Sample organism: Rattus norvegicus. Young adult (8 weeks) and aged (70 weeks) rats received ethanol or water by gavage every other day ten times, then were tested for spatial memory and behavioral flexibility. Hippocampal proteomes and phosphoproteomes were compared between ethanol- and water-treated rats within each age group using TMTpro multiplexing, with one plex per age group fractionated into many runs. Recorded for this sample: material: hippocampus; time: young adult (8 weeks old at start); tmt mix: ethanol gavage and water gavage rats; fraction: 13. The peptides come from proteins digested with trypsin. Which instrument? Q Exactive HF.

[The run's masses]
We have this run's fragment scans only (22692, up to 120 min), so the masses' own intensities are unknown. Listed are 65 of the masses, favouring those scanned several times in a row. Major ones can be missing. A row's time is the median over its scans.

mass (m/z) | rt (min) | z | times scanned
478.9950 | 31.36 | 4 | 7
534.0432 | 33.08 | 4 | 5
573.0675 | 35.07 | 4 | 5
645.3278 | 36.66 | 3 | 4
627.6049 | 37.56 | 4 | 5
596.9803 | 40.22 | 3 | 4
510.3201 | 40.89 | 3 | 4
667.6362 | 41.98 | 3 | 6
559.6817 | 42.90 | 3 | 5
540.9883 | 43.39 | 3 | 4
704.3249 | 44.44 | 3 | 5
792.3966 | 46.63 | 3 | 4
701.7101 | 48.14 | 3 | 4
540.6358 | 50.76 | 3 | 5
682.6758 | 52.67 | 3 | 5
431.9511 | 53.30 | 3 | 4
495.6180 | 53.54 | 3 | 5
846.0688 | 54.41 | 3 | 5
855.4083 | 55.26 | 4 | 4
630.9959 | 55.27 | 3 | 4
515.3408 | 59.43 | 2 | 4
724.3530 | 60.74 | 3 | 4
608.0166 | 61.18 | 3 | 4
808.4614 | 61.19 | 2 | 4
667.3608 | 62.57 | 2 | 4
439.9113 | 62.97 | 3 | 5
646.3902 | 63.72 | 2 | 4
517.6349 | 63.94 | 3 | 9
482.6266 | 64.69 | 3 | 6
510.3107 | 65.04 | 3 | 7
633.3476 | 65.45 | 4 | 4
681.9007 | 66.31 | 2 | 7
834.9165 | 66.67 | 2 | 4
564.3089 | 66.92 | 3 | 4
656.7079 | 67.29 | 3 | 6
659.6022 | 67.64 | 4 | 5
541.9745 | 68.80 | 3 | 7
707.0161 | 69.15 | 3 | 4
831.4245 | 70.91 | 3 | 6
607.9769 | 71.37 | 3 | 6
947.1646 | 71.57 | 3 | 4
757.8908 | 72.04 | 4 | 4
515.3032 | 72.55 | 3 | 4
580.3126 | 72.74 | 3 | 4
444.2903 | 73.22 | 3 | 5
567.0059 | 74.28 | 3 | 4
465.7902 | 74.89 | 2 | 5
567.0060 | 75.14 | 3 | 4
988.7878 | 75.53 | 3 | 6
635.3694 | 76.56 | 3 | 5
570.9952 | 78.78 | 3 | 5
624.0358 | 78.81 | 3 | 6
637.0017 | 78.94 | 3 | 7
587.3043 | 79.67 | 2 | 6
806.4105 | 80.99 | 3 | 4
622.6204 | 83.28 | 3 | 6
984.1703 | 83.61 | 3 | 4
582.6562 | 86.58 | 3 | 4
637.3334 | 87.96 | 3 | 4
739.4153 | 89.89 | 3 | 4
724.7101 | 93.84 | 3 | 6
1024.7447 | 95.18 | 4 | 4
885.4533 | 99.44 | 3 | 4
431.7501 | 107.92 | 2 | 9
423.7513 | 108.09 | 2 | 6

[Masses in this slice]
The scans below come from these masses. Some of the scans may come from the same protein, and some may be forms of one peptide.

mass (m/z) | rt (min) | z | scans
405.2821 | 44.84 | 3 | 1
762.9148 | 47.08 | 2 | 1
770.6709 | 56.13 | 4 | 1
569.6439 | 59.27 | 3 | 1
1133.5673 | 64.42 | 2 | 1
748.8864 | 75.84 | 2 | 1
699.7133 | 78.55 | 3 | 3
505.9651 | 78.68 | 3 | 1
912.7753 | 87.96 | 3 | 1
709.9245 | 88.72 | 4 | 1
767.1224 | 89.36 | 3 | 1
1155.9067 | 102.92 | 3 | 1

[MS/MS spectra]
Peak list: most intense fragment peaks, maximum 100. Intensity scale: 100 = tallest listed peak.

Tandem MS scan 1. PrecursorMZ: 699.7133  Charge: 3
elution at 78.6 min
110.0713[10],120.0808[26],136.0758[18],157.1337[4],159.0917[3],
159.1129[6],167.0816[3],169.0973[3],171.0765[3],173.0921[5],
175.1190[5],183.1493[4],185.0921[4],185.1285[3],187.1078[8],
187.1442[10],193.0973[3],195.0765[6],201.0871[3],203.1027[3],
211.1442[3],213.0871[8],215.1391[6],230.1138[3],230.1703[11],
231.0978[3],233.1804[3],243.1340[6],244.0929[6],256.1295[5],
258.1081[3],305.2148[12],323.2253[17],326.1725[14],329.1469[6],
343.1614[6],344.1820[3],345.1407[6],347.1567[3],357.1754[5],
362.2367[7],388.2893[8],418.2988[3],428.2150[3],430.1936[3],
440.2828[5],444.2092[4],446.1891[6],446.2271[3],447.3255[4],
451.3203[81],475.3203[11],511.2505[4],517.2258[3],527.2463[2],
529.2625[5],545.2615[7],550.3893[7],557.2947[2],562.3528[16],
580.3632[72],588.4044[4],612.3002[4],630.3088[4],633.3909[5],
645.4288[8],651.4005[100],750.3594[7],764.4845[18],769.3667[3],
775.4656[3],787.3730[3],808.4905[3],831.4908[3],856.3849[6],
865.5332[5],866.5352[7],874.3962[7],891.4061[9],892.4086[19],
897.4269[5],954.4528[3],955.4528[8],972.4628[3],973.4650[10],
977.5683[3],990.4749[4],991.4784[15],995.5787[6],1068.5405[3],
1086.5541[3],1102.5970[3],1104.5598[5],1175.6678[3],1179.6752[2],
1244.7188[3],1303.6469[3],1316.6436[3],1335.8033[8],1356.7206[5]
Marked peaks:
y1	451.3203
y2	580.3632
y3	651.4005
y4	764.4845
y5	865.5332
b2	187.1078
b5	446.2271
b9	891.4061
b10	990.4749
y2-18	562.3528
y3-18	633.3909
b2-18	169.0973
b3-18	256.1295
b4-18	357.1754
b5-18	428.2150
b6-18	529.2625
b7-18	630.3088
b10-18	972.4628
a2	159.1129
internal-LA-28	157.1337
internal-TA	173.0921
internal-TT-18	185.0921
internal-LA	185.1285
internal-TL-28	187.1442
internal-AE	201.0871
internal-TT	203.1027
internal-ET-18	213.0871
internal-TL	215.1391
internal-TQ	230.1138
internal-ET	231.0978
internal-IE	243.1340
internal-QD	244.0929
internal-IET-18	326.1725
internal-QDV	343.1614
internal-IET	344.1820
internal-TQD	345.1407
internal-SSTA	347.1567
internal-TQDV	444.2092
internal-TTQD	446.1891
intact tag	305.2148
What it could be:
1. VSSTATTQDVIETLAEK[+304.2071] (prob. 99%)
From: Afadin (Afdn, O35889)

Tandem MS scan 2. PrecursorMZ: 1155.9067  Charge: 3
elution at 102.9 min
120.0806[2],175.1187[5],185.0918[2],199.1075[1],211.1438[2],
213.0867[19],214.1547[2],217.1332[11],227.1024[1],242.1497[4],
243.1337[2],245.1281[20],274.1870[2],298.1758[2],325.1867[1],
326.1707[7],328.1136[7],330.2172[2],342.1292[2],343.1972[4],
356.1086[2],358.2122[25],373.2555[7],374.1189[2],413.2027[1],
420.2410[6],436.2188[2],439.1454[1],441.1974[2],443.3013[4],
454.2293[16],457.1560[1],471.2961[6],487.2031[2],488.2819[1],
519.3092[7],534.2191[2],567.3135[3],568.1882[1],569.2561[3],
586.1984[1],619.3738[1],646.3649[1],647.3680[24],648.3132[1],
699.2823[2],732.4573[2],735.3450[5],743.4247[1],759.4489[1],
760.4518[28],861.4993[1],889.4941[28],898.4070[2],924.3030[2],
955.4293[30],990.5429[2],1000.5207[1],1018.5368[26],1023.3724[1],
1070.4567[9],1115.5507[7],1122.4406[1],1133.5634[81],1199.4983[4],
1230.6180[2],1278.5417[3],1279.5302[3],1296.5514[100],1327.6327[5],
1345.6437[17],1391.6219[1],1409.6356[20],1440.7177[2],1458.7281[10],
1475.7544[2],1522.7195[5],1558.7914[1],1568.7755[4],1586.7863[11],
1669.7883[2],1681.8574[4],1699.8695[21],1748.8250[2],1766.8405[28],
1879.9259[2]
Marked peaks:
y1	175.1187
y2	274.1870
y3	373.2555
y4	488.2819
y5	648.3132
y6	735.3450
y7	898.4070
y8	955.4293
y9	1070.4567
y10	1199.4983
y11	1296.5514
y12	1409.6356
y13	1522.7195
y14	1669.7883
y15	1766.8405
y16	1879.9259
b1	420.2410
b2	519.3092
b3	647.3680
b4	760.4518
b5	889.4941
b6	1018.5368
b7	1133.5634
b8	1230.6180
b9	1345.6437
b10	1458.7281
b11	1586.7863
b12	1699.8695
y7-17(2+)	441.1974
y11-18	1278.5417
y11-17	1279.5302
y12-18	1391.6219
y15-18	1748.8250
b4-17	743.4247
b6-18	1000.5207
b7-18	1115.5507
b9-18	1327.6327
b10-18	1440.7177
b11-18	1568.7755
b12-18	1681.8574
a3	619.3738
a4	732.4573
a5	861.4993
a6	990.5429
a11	1558.7914
internal-DP-28	185.0918
internal-PE-28	199.1075
internal-LP	211.1438
internal-DP	213.0867
internal-QL-28	214.1547
internal-PF-28	217.1332
internal-PE	227.1024
internal-QL	242.1497
internal-LE	243.1337
internal-PF	245.1281
internal-PDL	326.1707
internal-DPD	328.1136
internal-EDP	342.1292
internal-EED-18	356.1086
internal-LPF	358.2122
internal-EED	374.1189
internal-PDLQ	454.2293
internal-EDPD	457.1560
internal-LPFL	471.2961
internal-LEED	487.2031
internal-PDLQL	567.3135
immonium F	120.0806
What it could be:
1. [+304.2071]-DVQLEEDPDLQLPFLLPEDGYSC[+57.0215]DVVR (prob. 99%)
From: Afadin (Afdn, O35889)

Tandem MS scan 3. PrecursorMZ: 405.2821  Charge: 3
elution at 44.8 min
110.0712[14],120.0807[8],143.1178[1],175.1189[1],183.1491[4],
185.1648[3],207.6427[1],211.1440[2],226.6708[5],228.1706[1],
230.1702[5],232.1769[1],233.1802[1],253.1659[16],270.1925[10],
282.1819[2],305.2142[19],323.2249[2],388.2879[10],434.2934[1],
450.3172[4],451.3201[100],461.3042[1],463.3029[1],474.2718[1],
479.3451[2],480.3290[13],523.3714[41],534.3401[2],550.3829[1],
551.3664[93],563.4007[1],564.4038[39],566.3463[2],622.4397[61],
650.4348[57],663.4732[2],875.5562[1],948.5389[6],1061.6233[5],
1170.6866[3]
Marked peaks:
y1	451.3201
y2	564.4038
y3	663.4732
b2	270.1925
b4	480.3290
b5	551.3664
b6	650.4348
y1-17	434.2934
b2-17	253.1659
b3-18(2+)	175.1189
b4-17	463.3029
b5-17	534.3401
a5	523.3714
a6	622.4397
internal-PI-28	183.1491
internal-PI	211.1440
internal-PIA	282.1819
intact tag	305.2142
What it could be:
1. LRPIAVIK[+304.2071] (prob. 99%)
From: RNA-splicing ligase RtcB homolog (Rtcb, Q6AYT3)

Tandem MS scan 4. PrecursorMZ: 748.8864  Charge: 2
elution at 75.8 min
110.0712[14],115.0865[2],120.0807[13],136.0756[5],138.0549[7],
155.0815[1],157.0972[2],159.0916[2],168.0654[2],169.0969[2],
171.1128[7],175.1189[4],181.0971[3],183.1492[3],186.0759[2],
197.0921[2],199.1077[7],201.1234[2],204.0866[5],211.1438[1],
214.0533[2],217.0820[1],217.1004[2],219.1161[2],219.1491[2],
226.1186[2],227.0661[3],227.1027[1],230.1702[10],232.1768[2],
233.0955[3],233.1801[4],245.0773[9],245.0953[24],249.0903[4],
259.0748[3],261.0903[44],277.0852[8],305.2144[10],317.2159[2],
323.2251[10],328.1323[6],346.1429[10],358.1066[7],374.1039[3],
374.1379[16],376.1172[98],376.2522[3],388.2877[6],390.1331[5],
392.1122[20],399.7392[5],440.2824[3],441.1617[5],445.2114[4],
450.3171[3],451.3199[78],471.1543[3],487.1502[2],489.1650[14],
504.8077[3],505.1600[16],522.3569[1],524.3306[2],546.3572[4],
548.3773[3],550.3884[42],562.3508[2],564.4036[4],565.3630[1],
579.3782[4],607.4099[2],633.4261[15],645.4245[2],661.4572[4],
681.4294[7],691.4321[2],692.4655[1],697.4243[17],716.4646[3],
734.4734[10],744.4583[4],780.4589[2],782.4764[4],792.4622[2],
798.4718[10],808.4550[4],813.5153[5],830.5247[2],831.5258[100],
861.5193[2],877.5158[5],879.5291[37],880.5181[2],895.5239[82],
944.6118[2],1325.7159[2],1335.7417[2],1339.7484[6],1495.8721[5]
Marked peaks:
y1	451.3199
y2	550.3884
y3	697.4243
y4	798.4718
y5	895.5239
y6(2+)	504.8077
b2	245.0953
b3	374.1379
b4	489.1650
y3-64	633.4261
y4-64	734.4734
y4-18	780.4589
y5-64	831.5258
y5-18	877.5158
y6-64	944.6118
b4-18	471.1543
a2	217.1004
a3	346.1429
internal-MED-18	358.1066
internal-MED	376.1172
internal-PTM[+15.9949]V	445.2114
intact tag	305.2144
What it could be:
1. [+42.0106]-AMEDIPTM[+15.9949]VK[+304.2071] (prob. 99%)
From: Urea transporter 1 (Slc14a1, A0A8I5ZWN6)

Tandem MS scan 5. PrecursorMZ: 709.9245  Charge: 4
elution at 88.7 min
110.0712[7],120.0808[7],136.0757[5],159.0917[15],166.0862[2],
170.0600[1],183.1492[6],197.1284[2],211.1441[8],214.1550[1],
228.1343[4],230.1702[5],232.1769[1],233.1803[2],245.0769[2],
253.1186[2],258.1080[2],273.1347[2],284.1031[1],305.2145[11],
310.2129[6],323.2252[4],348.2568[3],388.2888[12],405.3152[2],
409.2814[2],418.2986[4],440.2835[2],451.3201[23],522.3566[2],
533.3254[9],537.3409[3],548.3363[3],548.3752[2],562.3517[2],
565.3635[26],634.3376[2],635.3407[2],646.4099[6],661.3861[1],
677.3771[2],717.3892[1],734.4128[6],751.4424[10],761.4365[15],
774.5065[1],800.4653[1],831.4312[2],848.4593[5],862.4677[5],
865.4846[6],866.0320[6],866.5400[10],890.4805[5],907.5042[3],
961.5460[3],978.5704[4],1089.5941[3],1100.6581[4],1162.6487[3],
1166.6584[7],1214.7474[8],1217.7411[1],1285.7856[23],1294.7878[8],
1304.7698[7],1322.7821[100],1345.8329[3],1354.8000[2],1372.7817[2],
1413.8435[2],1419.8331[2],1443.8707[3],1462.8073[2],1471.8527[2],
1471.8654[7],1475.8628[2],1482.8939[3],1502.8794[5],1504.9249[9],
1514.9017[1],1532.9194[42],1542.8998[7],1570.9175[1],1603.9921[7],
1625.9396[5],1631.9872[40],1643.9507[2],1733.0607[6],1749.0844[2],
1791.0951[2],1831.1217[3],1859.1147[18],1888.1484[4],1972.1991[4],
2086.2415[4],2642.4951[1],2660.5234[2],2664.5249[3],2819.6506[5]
Marked peaks:
y1	451.3201
y2	565.3635
y3	751.4424
y4	865.4846
y5	978.5704
y8	1304.7698
y10	1514.9017
b1	418.2986
b2	533.3254
b3	646.4099
b4	761.4365
b5	890.4805
b6	1322.7821
b7	1419.8331
b8	1532.9194
b9	1631.9872
b10(2+)	866.0320
b11	1859.1147
b12	1972.1991
b13	2086.2415
y2-17	548.3363
y3-17	734.4128
y4-17	848.4593
y5-17	961.5460
y6-17	1089.5941
a6	1294.7878
a8	1504.9249
a9	1603.9921
a11	1831.1217
internal-PL-28	183.1492
internal-PL	211.1441
internal-VQ	228.1343
internal-DE	245.0769
internal-PLV	310.2129
internal-PLVV	409.2814
internal-LVVQ	440.2835
internal-PLVVQ	537.3409
internal-EK[+304.2071]	562.3517
internal-DEK[+304.2071]	677.3771
immonium W	159.0917
intact tag	305.2145
b10(2+)+i	866.5400
What it could be:
1. [+304.2071]-LDIDEK[+304.2071]PLVVQLNWNK[+304.2071] (prob. 99%)
From: Afadin (Afdn, O35889)

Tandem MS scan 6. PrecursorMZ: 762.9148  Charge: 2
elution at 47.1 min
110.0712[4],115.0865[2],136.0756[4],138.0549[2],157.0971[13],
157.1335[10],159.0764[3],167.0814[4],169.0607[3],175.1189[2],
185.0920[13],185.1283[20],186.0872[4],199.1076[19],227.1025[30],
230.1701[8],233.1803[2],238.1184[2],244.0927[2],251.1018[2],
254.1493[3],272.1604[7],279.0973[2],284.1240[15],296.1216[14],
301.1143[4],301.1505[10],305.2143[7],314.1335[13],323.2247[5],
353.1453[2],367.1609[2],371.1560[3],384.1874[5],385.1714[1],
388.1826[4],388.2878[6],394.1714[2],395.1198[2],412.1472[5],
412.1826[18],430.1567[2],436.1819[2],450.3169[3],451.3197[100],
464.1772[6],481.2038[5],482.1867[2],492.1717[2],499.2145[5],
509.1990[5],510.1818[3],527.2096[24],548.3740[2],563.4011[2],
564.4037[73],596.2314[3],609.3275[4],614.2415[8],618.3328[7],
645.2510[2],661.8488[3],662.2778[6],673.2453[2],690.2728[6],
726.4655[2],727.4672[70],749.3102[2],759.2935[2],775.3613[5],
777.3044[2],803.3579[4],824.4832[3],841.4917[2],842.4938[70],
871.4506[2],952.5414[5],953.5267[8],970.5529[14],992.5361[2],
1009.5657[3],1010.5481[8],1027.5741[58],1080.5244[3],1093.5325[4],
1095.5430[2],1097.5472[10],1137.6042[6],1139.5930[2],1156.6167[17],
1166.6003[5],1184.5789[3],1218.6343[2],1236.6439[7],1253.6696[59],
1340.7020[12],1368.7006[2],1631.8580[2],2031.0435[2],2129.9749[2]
Marked peaks:
y1	451.3197
y2	564.4037
y3	727.4672
y4	842.4938
y5	970.5529
y6	1027.5741
y7	1156.6167
y8	1253.6696
y9	1340.7020
b2	185.1283
b3	272.1604
y4-18	824.4832
y5-18	952.5414
y5-17	953.5267
y6-18	1009.5657
y6-17	1010.5481
y7-17	1139.5930
y8-17	1236.6439
y8-18(2+)	618.3328
y9-18(2+)	661.8488
b3-18	254.1493
a2	157.1335
internal-SP-28	157.0971
internal-AS	159.0764
internal-SP-18	167.0814
internal-SP	185.0920
internal-GQ	186.0872
internal-PE-28	199.1076
internal-PE	227.1025
internal-QD	244.0927
internal-DY-28	251.1018
internal-DY	279.0973
internal-PEG	284.1240
internal-SPE-18	296.1216
internal-GQD	301.1143
internal-SPE	314.1335
internal-SPEG	371.1560
internal-ASPE	385.1714
internal-PEGQ	412.1826
internal-EGQD	430.1567
internal-GQDY	464.1772
internal-PEGQD	527.2096
internal-PEGQDY	690.2728
immonium Y	136.0756
intact tag	305.2143
What it could be:
1. IASPEGQDYLK[+304.2071] (prob. 99%)
From: RNA-splicing ligase RtcB homolog (Rtcb, Q6AYT3)

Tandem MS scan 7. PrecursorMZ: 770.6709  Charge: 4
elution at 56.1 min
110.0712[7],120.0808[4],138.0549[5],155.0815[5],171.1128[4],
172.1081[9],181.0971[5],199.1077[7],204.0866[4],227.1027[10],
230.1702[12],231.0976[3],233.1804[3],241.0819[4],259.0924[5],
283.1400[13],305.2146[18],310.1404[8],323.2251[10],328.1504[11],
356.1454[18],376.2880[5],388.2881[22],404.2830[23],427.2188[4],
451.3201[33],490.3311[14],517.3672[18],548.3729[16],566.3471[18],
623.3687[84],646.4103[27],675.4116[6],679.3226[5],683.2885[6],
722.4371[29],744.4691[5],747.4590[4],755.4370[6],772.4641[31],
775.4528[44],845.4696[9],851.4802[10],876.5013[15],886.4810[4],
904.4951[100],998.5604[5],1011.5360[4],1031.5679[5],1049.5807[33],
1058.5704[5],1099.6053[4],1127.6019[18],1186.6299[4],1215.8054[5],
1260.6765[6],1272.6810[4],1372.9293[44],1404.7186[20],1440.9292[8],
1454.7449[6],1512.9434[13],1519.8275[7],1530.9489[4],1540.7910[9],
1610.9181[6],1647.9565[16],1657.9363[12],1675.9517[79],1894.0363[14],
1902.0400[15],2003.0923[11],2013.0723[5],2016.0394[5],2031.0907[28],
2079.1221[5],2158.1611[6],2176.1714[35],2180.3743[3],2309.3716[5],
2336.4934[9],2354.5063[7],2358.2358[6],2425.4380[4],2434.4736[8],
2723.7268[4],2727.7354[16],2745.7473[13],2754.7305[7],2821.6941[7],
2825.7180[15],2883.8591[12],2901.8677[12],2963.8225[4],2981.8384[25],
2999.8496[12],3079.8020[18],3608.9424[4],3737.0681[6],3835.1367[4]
Marked peaks:
y1	451.3201
y2	566.3471
y3	623.3687
y4	722.4371
y5	851.4802
y7	1049.5807
y10	1404.7186
y12	1894.0363
y14	2079.1221
y15	2176.1714
b1	404.2830
b2	517.3672
b3	646.4103
b4	775.4528
b5	904.4951
b7	1058.5704
b8	1186.6299
b10	1675.9517
b12	1902.0400
b13	2031.0907
b16	2358.2358
y7-18	1031.5679
y15-18	2158.1611
b5-18	886.4810
b10-18	1657.9363
b13-18	2013.0723
a1	376.2880
a4	747.4590
a5	876.5013
a10	1647.9565
a13	2003.0923
internal-PG	155.0815
internal-PT-28	171.1128
internal-PT-18	181.0971
internal-PT	199.1077
internal-EP	227.1027
internal-TE	231.0976
internal-EE-18	241.0819
internal-EE	259.0924
internal-PGQ	283.1400
internal-EPT-18	310.1404
internal-EPT	328.1504
internal-EEP	356.1454
internal-PTEV	427.2188
internal-GK[+304.2071]	490.3311
internal-GQGK[+304.2071]	675.4116
internal-PEEPTE	683.2885
internal-PGQGK[+304.2071]	772.4641
intact tag	305.2146
What it could be:
1. [+304.2071]-VLEEEPGQGK[+304.2071]PEEPTEVGDK[+304.2071] (prob. 99%)
From: Bromodomain PHD finger transcription factor (Bptf, A0A8I5ZVH2)

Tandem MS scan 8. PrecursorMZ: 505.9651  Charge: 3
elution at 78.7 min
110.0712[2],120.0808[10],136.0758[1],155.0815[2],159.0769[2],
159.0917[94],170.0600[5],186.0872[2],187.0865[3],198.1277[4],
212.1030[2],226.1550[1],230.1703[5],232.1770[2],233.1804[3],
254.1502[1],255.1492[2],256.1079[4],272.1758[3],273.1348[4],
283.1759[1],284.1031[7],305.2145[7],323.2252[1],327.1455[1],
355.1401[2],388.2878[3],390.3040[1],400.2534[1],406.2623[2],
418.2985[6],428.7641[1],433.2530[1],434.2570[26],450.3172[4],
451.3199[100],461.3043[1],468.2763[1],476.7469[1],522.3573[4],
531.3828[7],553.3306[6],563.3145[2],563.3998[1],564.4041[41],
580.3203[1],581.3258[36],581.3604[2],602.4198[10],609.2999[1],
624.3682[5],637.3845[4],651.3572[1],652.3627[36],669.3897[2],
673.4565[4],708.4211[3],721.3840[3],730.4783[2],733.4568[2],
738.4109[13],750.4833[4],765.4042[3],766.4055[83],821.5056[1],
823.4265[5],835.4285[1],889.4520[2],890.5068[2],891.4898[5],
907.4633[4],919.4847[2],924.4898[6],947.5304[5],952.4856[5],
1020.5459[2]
Marked peaks:
y1	451.3199
y2	564.4041
y3	750.4833
b1	434.2570
b2	581.3258
b3	652.3627
b4	766.4055
b5	952.4856
y3-17	733.4568
b2-18	563.3145
a1	406.2623
a2	553.3306
a3	624.3682
a4	738.4109
a5	924.4898
internal-AN	186.0872
immonium F	120.0808
immonium W	159.0917
intact tag	305.2145
What it could be:
1. [+304.2071]-EFANWLK[+304.2071] (prob. 99%)
From: Urea transporter 1 (Slc14a1, A0A8I5ZWN6)

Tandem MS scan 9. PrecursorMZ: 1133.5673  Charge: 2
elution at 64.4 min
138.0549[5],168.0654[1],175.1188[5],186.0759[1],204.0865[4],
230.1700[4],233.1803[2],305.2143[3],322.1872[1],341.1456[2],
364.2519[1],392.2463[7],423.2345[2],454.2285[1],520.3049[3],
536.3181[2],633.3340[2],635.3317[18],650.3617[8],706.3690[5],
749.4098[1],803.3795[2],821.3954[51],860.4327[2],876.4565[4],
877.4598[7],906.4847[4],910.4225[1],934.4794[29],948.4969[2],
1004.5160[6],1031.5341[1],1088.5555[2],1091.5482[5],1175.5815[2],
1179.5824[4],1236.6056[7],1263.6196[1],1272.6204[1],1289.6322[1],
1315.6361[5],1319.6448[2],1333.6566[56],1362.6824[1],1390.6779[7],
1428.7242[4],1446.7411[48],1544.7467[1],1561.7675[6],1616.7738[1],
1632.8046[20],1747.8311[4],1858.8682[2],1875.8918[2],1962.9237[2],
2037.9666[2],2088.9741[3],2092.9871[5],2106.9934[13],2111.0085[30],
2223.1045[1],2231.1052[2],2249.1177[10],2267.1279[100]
Marked peaks:
y1	175.1188
y2	322.1872
y3	423.2345
y4	536.3181
y5	650.3617
y7	876.4565
y9	1004.5160
y10	1091.5482
b1	392.2463
b2	520.3049
b3	635.3317
b4	706.3690
b5	821.3954
b6	934.4794
b7	1031.5341
b8	1088.5555
b9	1175.5815
b11	1319.6448
b12	1390.6779
b14	1616.7738
y5-17	633.3340
y13-17	1315.6361
b5-18	803.3795
a1	364.2519
a6	906.4847
a12	1362.6824
internal-PEN	341.1456
internal-PENL	454.2285
intact tag	305.2143
What it could be:
1. [+304.2071]-SQDADLPGSSGAPENLTFR (prob. 99%)
From: Afadin (Afdn, O35889)

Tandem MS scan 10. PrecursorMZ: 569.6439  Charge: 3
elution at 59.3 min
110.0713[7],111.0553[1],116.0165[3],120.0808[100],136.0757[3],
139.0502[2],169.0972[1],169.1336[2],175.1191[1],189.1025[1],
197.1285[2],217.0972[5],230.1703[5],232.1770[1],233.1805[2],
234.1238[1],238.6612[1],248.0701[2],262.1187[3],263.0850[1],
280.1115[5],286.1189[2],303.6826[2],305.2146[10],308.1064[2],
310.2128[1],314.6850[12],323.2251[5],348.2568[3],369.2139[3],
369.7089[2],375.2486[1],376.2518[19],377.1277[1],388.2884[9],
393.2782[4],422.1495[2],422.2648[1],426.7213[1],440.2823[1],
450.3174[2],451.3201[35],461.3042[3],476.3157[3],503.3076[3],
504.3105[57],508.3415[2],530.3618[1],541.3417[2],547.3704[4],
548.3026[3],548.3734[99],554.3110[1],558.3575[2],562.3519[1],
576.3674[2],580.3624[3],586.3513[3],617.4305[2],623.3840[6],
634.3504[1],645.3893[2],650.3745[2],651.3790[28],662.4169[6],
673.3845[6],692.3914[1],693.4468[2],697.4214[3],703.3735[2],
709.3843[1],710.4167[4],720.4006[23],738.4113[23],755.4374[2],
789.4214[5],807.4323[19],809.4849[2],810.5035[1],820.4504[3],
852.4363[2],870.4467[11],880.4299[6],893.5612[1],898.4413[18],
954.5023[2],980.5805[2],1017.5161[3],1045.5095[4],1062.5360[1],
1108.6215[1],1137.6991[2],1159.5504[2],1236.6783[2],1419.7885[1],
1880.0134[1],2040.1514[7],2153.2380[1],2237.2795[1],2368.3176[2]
Marked peaks:
y1	451.3201
y2	548.3734
y3	662.4169
y4	809.4849
b1	376.2518
b2	504.3105
b3	651.3790
b4	738.4113
b5	898.4413
b6	1045.5095
b7	1159.5504
y2-18	530.3618
y3-17	645.3893
b3-17	634.3504
b4-18	720.4006
b5-18	880.4299
a1	348.2568
a2	476.3157
a3	623.3840
a4	710.4167
a5	870.4467
a6	1017.5161
internal-FN-28	234.1238
internal-SC[+57.0215]	248.0701
internal-FN	262.1187
internal-C[+57.0215]F-28	280.1115
internal-C[+57.0215]F	308.1064
internal-C[+57.0215]FN	422.1495
immonium F	120.0808
intact tag	305.2146
What it could be:
1. [+304.2071]-AQFSC[+57.0215]FNPK[+304.2071] (prob. 99%)
From: Carbonic anhydrase (Car7, A0A8I6AD38)

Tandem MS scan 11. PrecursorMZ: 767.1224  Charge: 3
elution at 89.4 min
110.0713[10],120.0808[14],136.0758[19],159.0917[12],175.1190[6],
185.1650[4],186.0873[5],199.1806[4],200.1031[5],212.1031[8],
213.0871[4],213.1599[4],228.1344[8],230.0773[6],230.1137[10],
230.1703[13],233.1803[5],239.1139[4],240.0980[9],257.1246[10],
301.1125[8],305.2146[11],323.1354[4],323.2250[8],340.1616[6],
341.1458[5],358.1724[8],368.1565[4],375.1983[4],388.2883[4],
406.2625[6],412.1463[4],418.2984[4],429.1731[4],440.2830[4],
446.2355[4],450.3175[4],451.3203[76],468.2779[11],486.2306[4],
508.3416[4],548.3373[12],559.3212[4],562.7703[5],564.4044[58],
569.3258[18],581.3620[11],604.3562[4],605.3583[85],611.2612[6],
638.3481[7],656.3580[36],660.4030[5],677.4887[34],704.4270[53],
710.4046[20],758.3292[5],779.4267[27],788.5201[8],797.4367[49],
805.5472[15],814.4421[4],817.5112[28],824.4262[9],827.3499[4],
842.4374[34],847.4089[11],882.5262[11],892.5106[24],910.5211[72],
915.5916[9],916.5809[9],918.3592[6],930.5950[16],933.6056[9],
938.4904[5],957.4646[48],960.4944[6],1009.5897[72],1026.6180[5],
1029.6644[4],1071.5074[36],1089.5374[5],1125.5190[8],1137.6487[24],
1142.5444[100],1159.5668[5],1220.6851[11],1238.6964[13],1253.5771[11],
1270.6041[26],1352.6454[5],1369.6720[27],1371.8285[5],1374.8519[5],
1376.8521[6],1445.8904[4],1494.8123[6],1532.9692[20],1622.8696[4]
Marked peaks:
y1	451.3203
y2	564.4044
y3	677.4887
y4	805.5472
y5	933.6056
b1	468.2779
b2	581.3620
b3	710.4046
b4	797.4367
b5	910.5211
b6	1009.5897
b7	1137.6487
b8	1238.6964
b10	1494.8123
b11	1622.8696
y4-17	788.5201
y5-17	916.5809
y9-18	1371.8285
b4-18	779.4267
b5-18	892.5106
b8-18	1220.6851
a1	440.2830
a5	882.5262
internal-QTQ-18	340.1616
internal-QTQ	358.1724
internal-QTQQ	486.2306
immonium Y	136.0758
intact tag	305.2146
What it could be:
1. [+304.2071]-YLESLVQTQQQLIK[+304.2071] (prob. 99%)
From: Sorting nexin-2 (Snx2, F7ENB2)

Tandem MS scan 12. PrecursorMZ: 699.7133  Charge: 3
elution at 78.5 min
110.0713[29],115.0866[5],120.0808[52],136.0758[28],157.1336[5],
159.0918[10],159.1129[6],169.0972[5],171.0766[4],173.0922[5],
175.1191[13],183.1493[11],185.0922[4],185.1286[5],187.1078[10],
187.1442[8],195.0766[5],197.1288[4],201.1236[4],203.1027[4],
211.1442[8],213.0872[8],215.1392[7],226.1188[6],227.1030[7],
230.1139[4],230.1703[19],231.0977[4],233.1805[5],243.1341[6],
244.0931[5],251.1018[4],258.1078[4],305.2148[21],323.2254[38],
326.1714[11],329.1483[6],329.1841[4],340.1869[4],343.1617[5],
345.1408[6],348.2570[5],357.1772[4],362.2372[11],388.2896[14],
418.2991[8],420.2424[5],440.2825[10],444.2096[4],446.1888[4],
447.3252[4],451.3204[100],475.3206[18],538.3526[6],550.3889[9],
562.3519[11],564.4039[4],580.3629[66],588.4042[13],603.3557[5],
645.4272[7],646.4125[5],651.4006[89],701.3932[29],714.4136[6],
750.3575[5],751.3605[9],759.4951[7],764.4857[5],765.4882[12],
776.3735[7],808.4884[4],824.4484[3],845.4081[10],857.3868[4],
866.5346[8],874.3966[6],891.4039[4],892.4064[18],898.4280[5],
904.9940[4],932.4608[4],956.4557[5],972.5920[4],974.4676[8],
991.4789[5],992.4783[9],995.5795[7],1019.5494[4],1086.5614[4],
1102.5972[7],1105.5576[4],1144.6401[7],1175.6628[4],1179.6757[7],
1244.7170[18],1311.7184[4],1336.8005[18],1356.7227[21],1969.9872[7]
Same precursor as scan 1 and at about the same time. Shared peaks include that scan's b2, b9, y1, y2, y3 and y4.
Marked peaks:
y1	451.3204
y2	580.3629
y3	651.4006
y4	764.4857
b2	187.1078
b8	776.3735
b9	891.4039
y2-18	562.3519
b2-18	169.0972
b4-18	357.1772
a2	159.1129
internal-QDV	343.1617
internal-TQD	345.1408
internal-TQDV	444.2096
internal-TTQD	446.1888
intact tag	305.2148
What it could be:
1. VSSTATTQDVIETLAEK[+304.2071] (prob. 90%)
From: Afadin (Afdn, O35889)

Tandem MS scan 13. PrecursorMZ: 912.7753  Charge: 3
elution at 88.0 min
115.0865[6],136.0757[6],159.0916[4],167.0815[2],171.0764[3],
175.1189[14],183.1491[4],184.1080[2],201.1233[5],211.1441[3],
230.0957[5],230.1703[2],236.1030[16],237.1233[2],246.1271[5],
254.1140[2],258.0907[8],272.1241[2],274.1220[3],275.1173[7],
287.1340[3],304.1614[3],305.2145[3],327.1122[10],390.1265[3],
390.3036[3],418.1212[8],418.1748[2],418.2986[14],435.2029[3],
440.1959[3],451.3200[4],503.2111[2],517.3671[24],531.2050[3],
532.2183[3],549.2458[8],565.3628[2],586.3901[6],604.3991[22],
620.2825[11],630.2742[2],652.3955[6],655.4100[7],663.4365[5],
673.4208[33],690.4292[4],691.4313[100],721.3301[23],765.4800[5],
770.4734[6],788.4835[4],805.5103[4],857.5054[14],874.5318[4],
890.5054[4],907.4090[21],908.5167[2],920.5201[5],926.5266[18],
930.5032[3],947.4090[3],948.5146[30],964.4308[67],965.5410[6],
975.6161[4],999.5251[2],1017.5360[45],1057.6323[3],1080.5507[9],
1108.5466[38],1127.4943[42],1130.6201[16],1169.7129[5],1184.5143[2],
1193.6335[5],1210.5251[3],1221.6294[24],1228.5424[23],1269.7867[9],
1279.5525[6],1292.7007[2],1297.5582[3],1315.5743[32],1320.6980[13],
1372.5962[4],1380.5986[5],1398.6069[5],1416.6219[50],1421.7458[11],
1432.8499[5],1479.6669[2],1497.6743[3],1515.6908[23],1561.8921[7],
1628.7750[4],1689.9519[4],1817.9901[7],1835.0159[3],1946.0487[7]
Marked peaks:
y1	175.1189
y2	304.1614
y3	435.2029
y4	549.2458
y5	620.2825
y6	721.3301
y7	907.4090
y8	964.4308
y9	1127.4943
y10	1228.5424
y11	1315.5743
y12	1416.6219
y13	1515.6908
y14	1628.7750
b1	418.2986
b2	517.3671
b3	604.3991
b4	691.4313
b5	788.4835
b6	948.5146
b7	1108.5466
b8	1221.6294
b9	1320.6980
b10	1421.7458
y2-17	287.1340
y3-17	418.1748
y4-17	532.2183
y8-17	947.4090
y10-18	1210.5251
y11-18	1297.5582
y12-18	1398.6069
y13-18	1497.6743
b3-18	586.3901
b4-18	673.4208
b5-18	770.4734
b6-18	930.5032
a1	390.3036
a4	663.4365
a6	920.5201
a7	1080.5507
a8	1193.6335
a9	1292.7007
internal-VT	201.1233
internal-PC[+57.0215]-28	230.0957
internal-C[+57.0215]I-28	246.1271
internal-SSP-18	254.1140
internal-PC[+57.0215]	258.0907
internal-SSP	272.1241
internal-C[+57.0215]I	274.1220
internal-PC[+57.0215]C[+57.0215]	418.1212
internal-PC[+57.0215]C[+57.0215]I	531.2050
internal-PC[+57.0215]C[+57.0215]IV	630.2742
immonium Y	136.0757
immonium W	159.0916
intact tag	305.2145
What it could be:
1. [+304.2071]-LVSSPC[+57.0215]C[+57.0215]IVTSTYGWTANMER (prob. 99%)
From: Heat shock protein HSP 90-beta (Hsp90ab1, P34058)

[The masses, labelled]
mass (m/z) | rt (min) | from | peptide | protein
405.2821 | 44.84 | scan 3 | LRPIAVIK[+304.2071] | Rtcb
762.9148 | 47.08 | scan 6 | IASPEGQDYLK[+304.2071] | Rtcb
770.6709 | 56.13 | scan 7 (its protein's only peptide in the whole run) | [+304.2071]-VLEEEPGQGK[+304.2071]PEEPTEVGDK[+304.2071] | Bptf (rests on one peptide)
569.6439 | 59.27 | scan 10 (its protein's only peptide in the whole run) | [+304.2071]-AQFSC[+57.0215]FNPK[+304.2071] | Car7 (rests on one peptide)
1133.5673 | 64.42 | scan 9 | [+304.2071]-SQDADLPGSSGAPENLTFR | Afdn
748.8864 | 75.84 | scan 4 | [+42.0106]-AMEDIPTM[+15.9949]VK[+304.2071] | Slc14a1
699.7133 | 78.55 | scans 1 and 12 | VSSTATTQDVIETLAEK[+304.2071] | Afdn
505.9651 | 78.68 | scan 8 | [+304.2071]-EFANWLK[+304.2071] | Slc14a1
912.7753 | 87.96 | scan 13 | [+304.2071]-LVSSPC[+57.0215]C[+57.0215]IVTSTYGWTANMER | Hsp90ab1
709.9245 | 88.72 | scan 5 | [+304.2071]-LDIDEK[+304.2071]PLVVQLNWNK[+304.2071] | Afdn
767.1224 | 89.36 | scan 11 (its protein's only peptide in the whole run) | [+304.2071]-YLESLVQTQQQLIK[+304.2071] | Snx2 (rests on one peptide)
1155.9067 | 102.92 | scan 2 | [+304.2071]-DVQLEEDPDLQLPFLLPEDGYSC[+57.0215]DVVR | Afdn

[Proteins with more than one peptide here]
- Scans 1, 2, 5, 9 and 12: 4 peptides of Afadin (Afdn, O35889). These scans cover residues 62-78, 104-119, 927-953 and 1779-1797 of its 1829 residues.
- Scans 3 and 6: 2 peptides of RNA-splicing ligase RtcB homolog (Rtcb, Q6AYT3). These scans cover residues 298-308 and 497-504 of its 505 residues.
- Scans 4 and 8: 2 peptides of Urea transporter 1 (Slc14a1, A0A8I5ZWN6). These scans cover residues 56-65 and 95-101 of its 440 residues.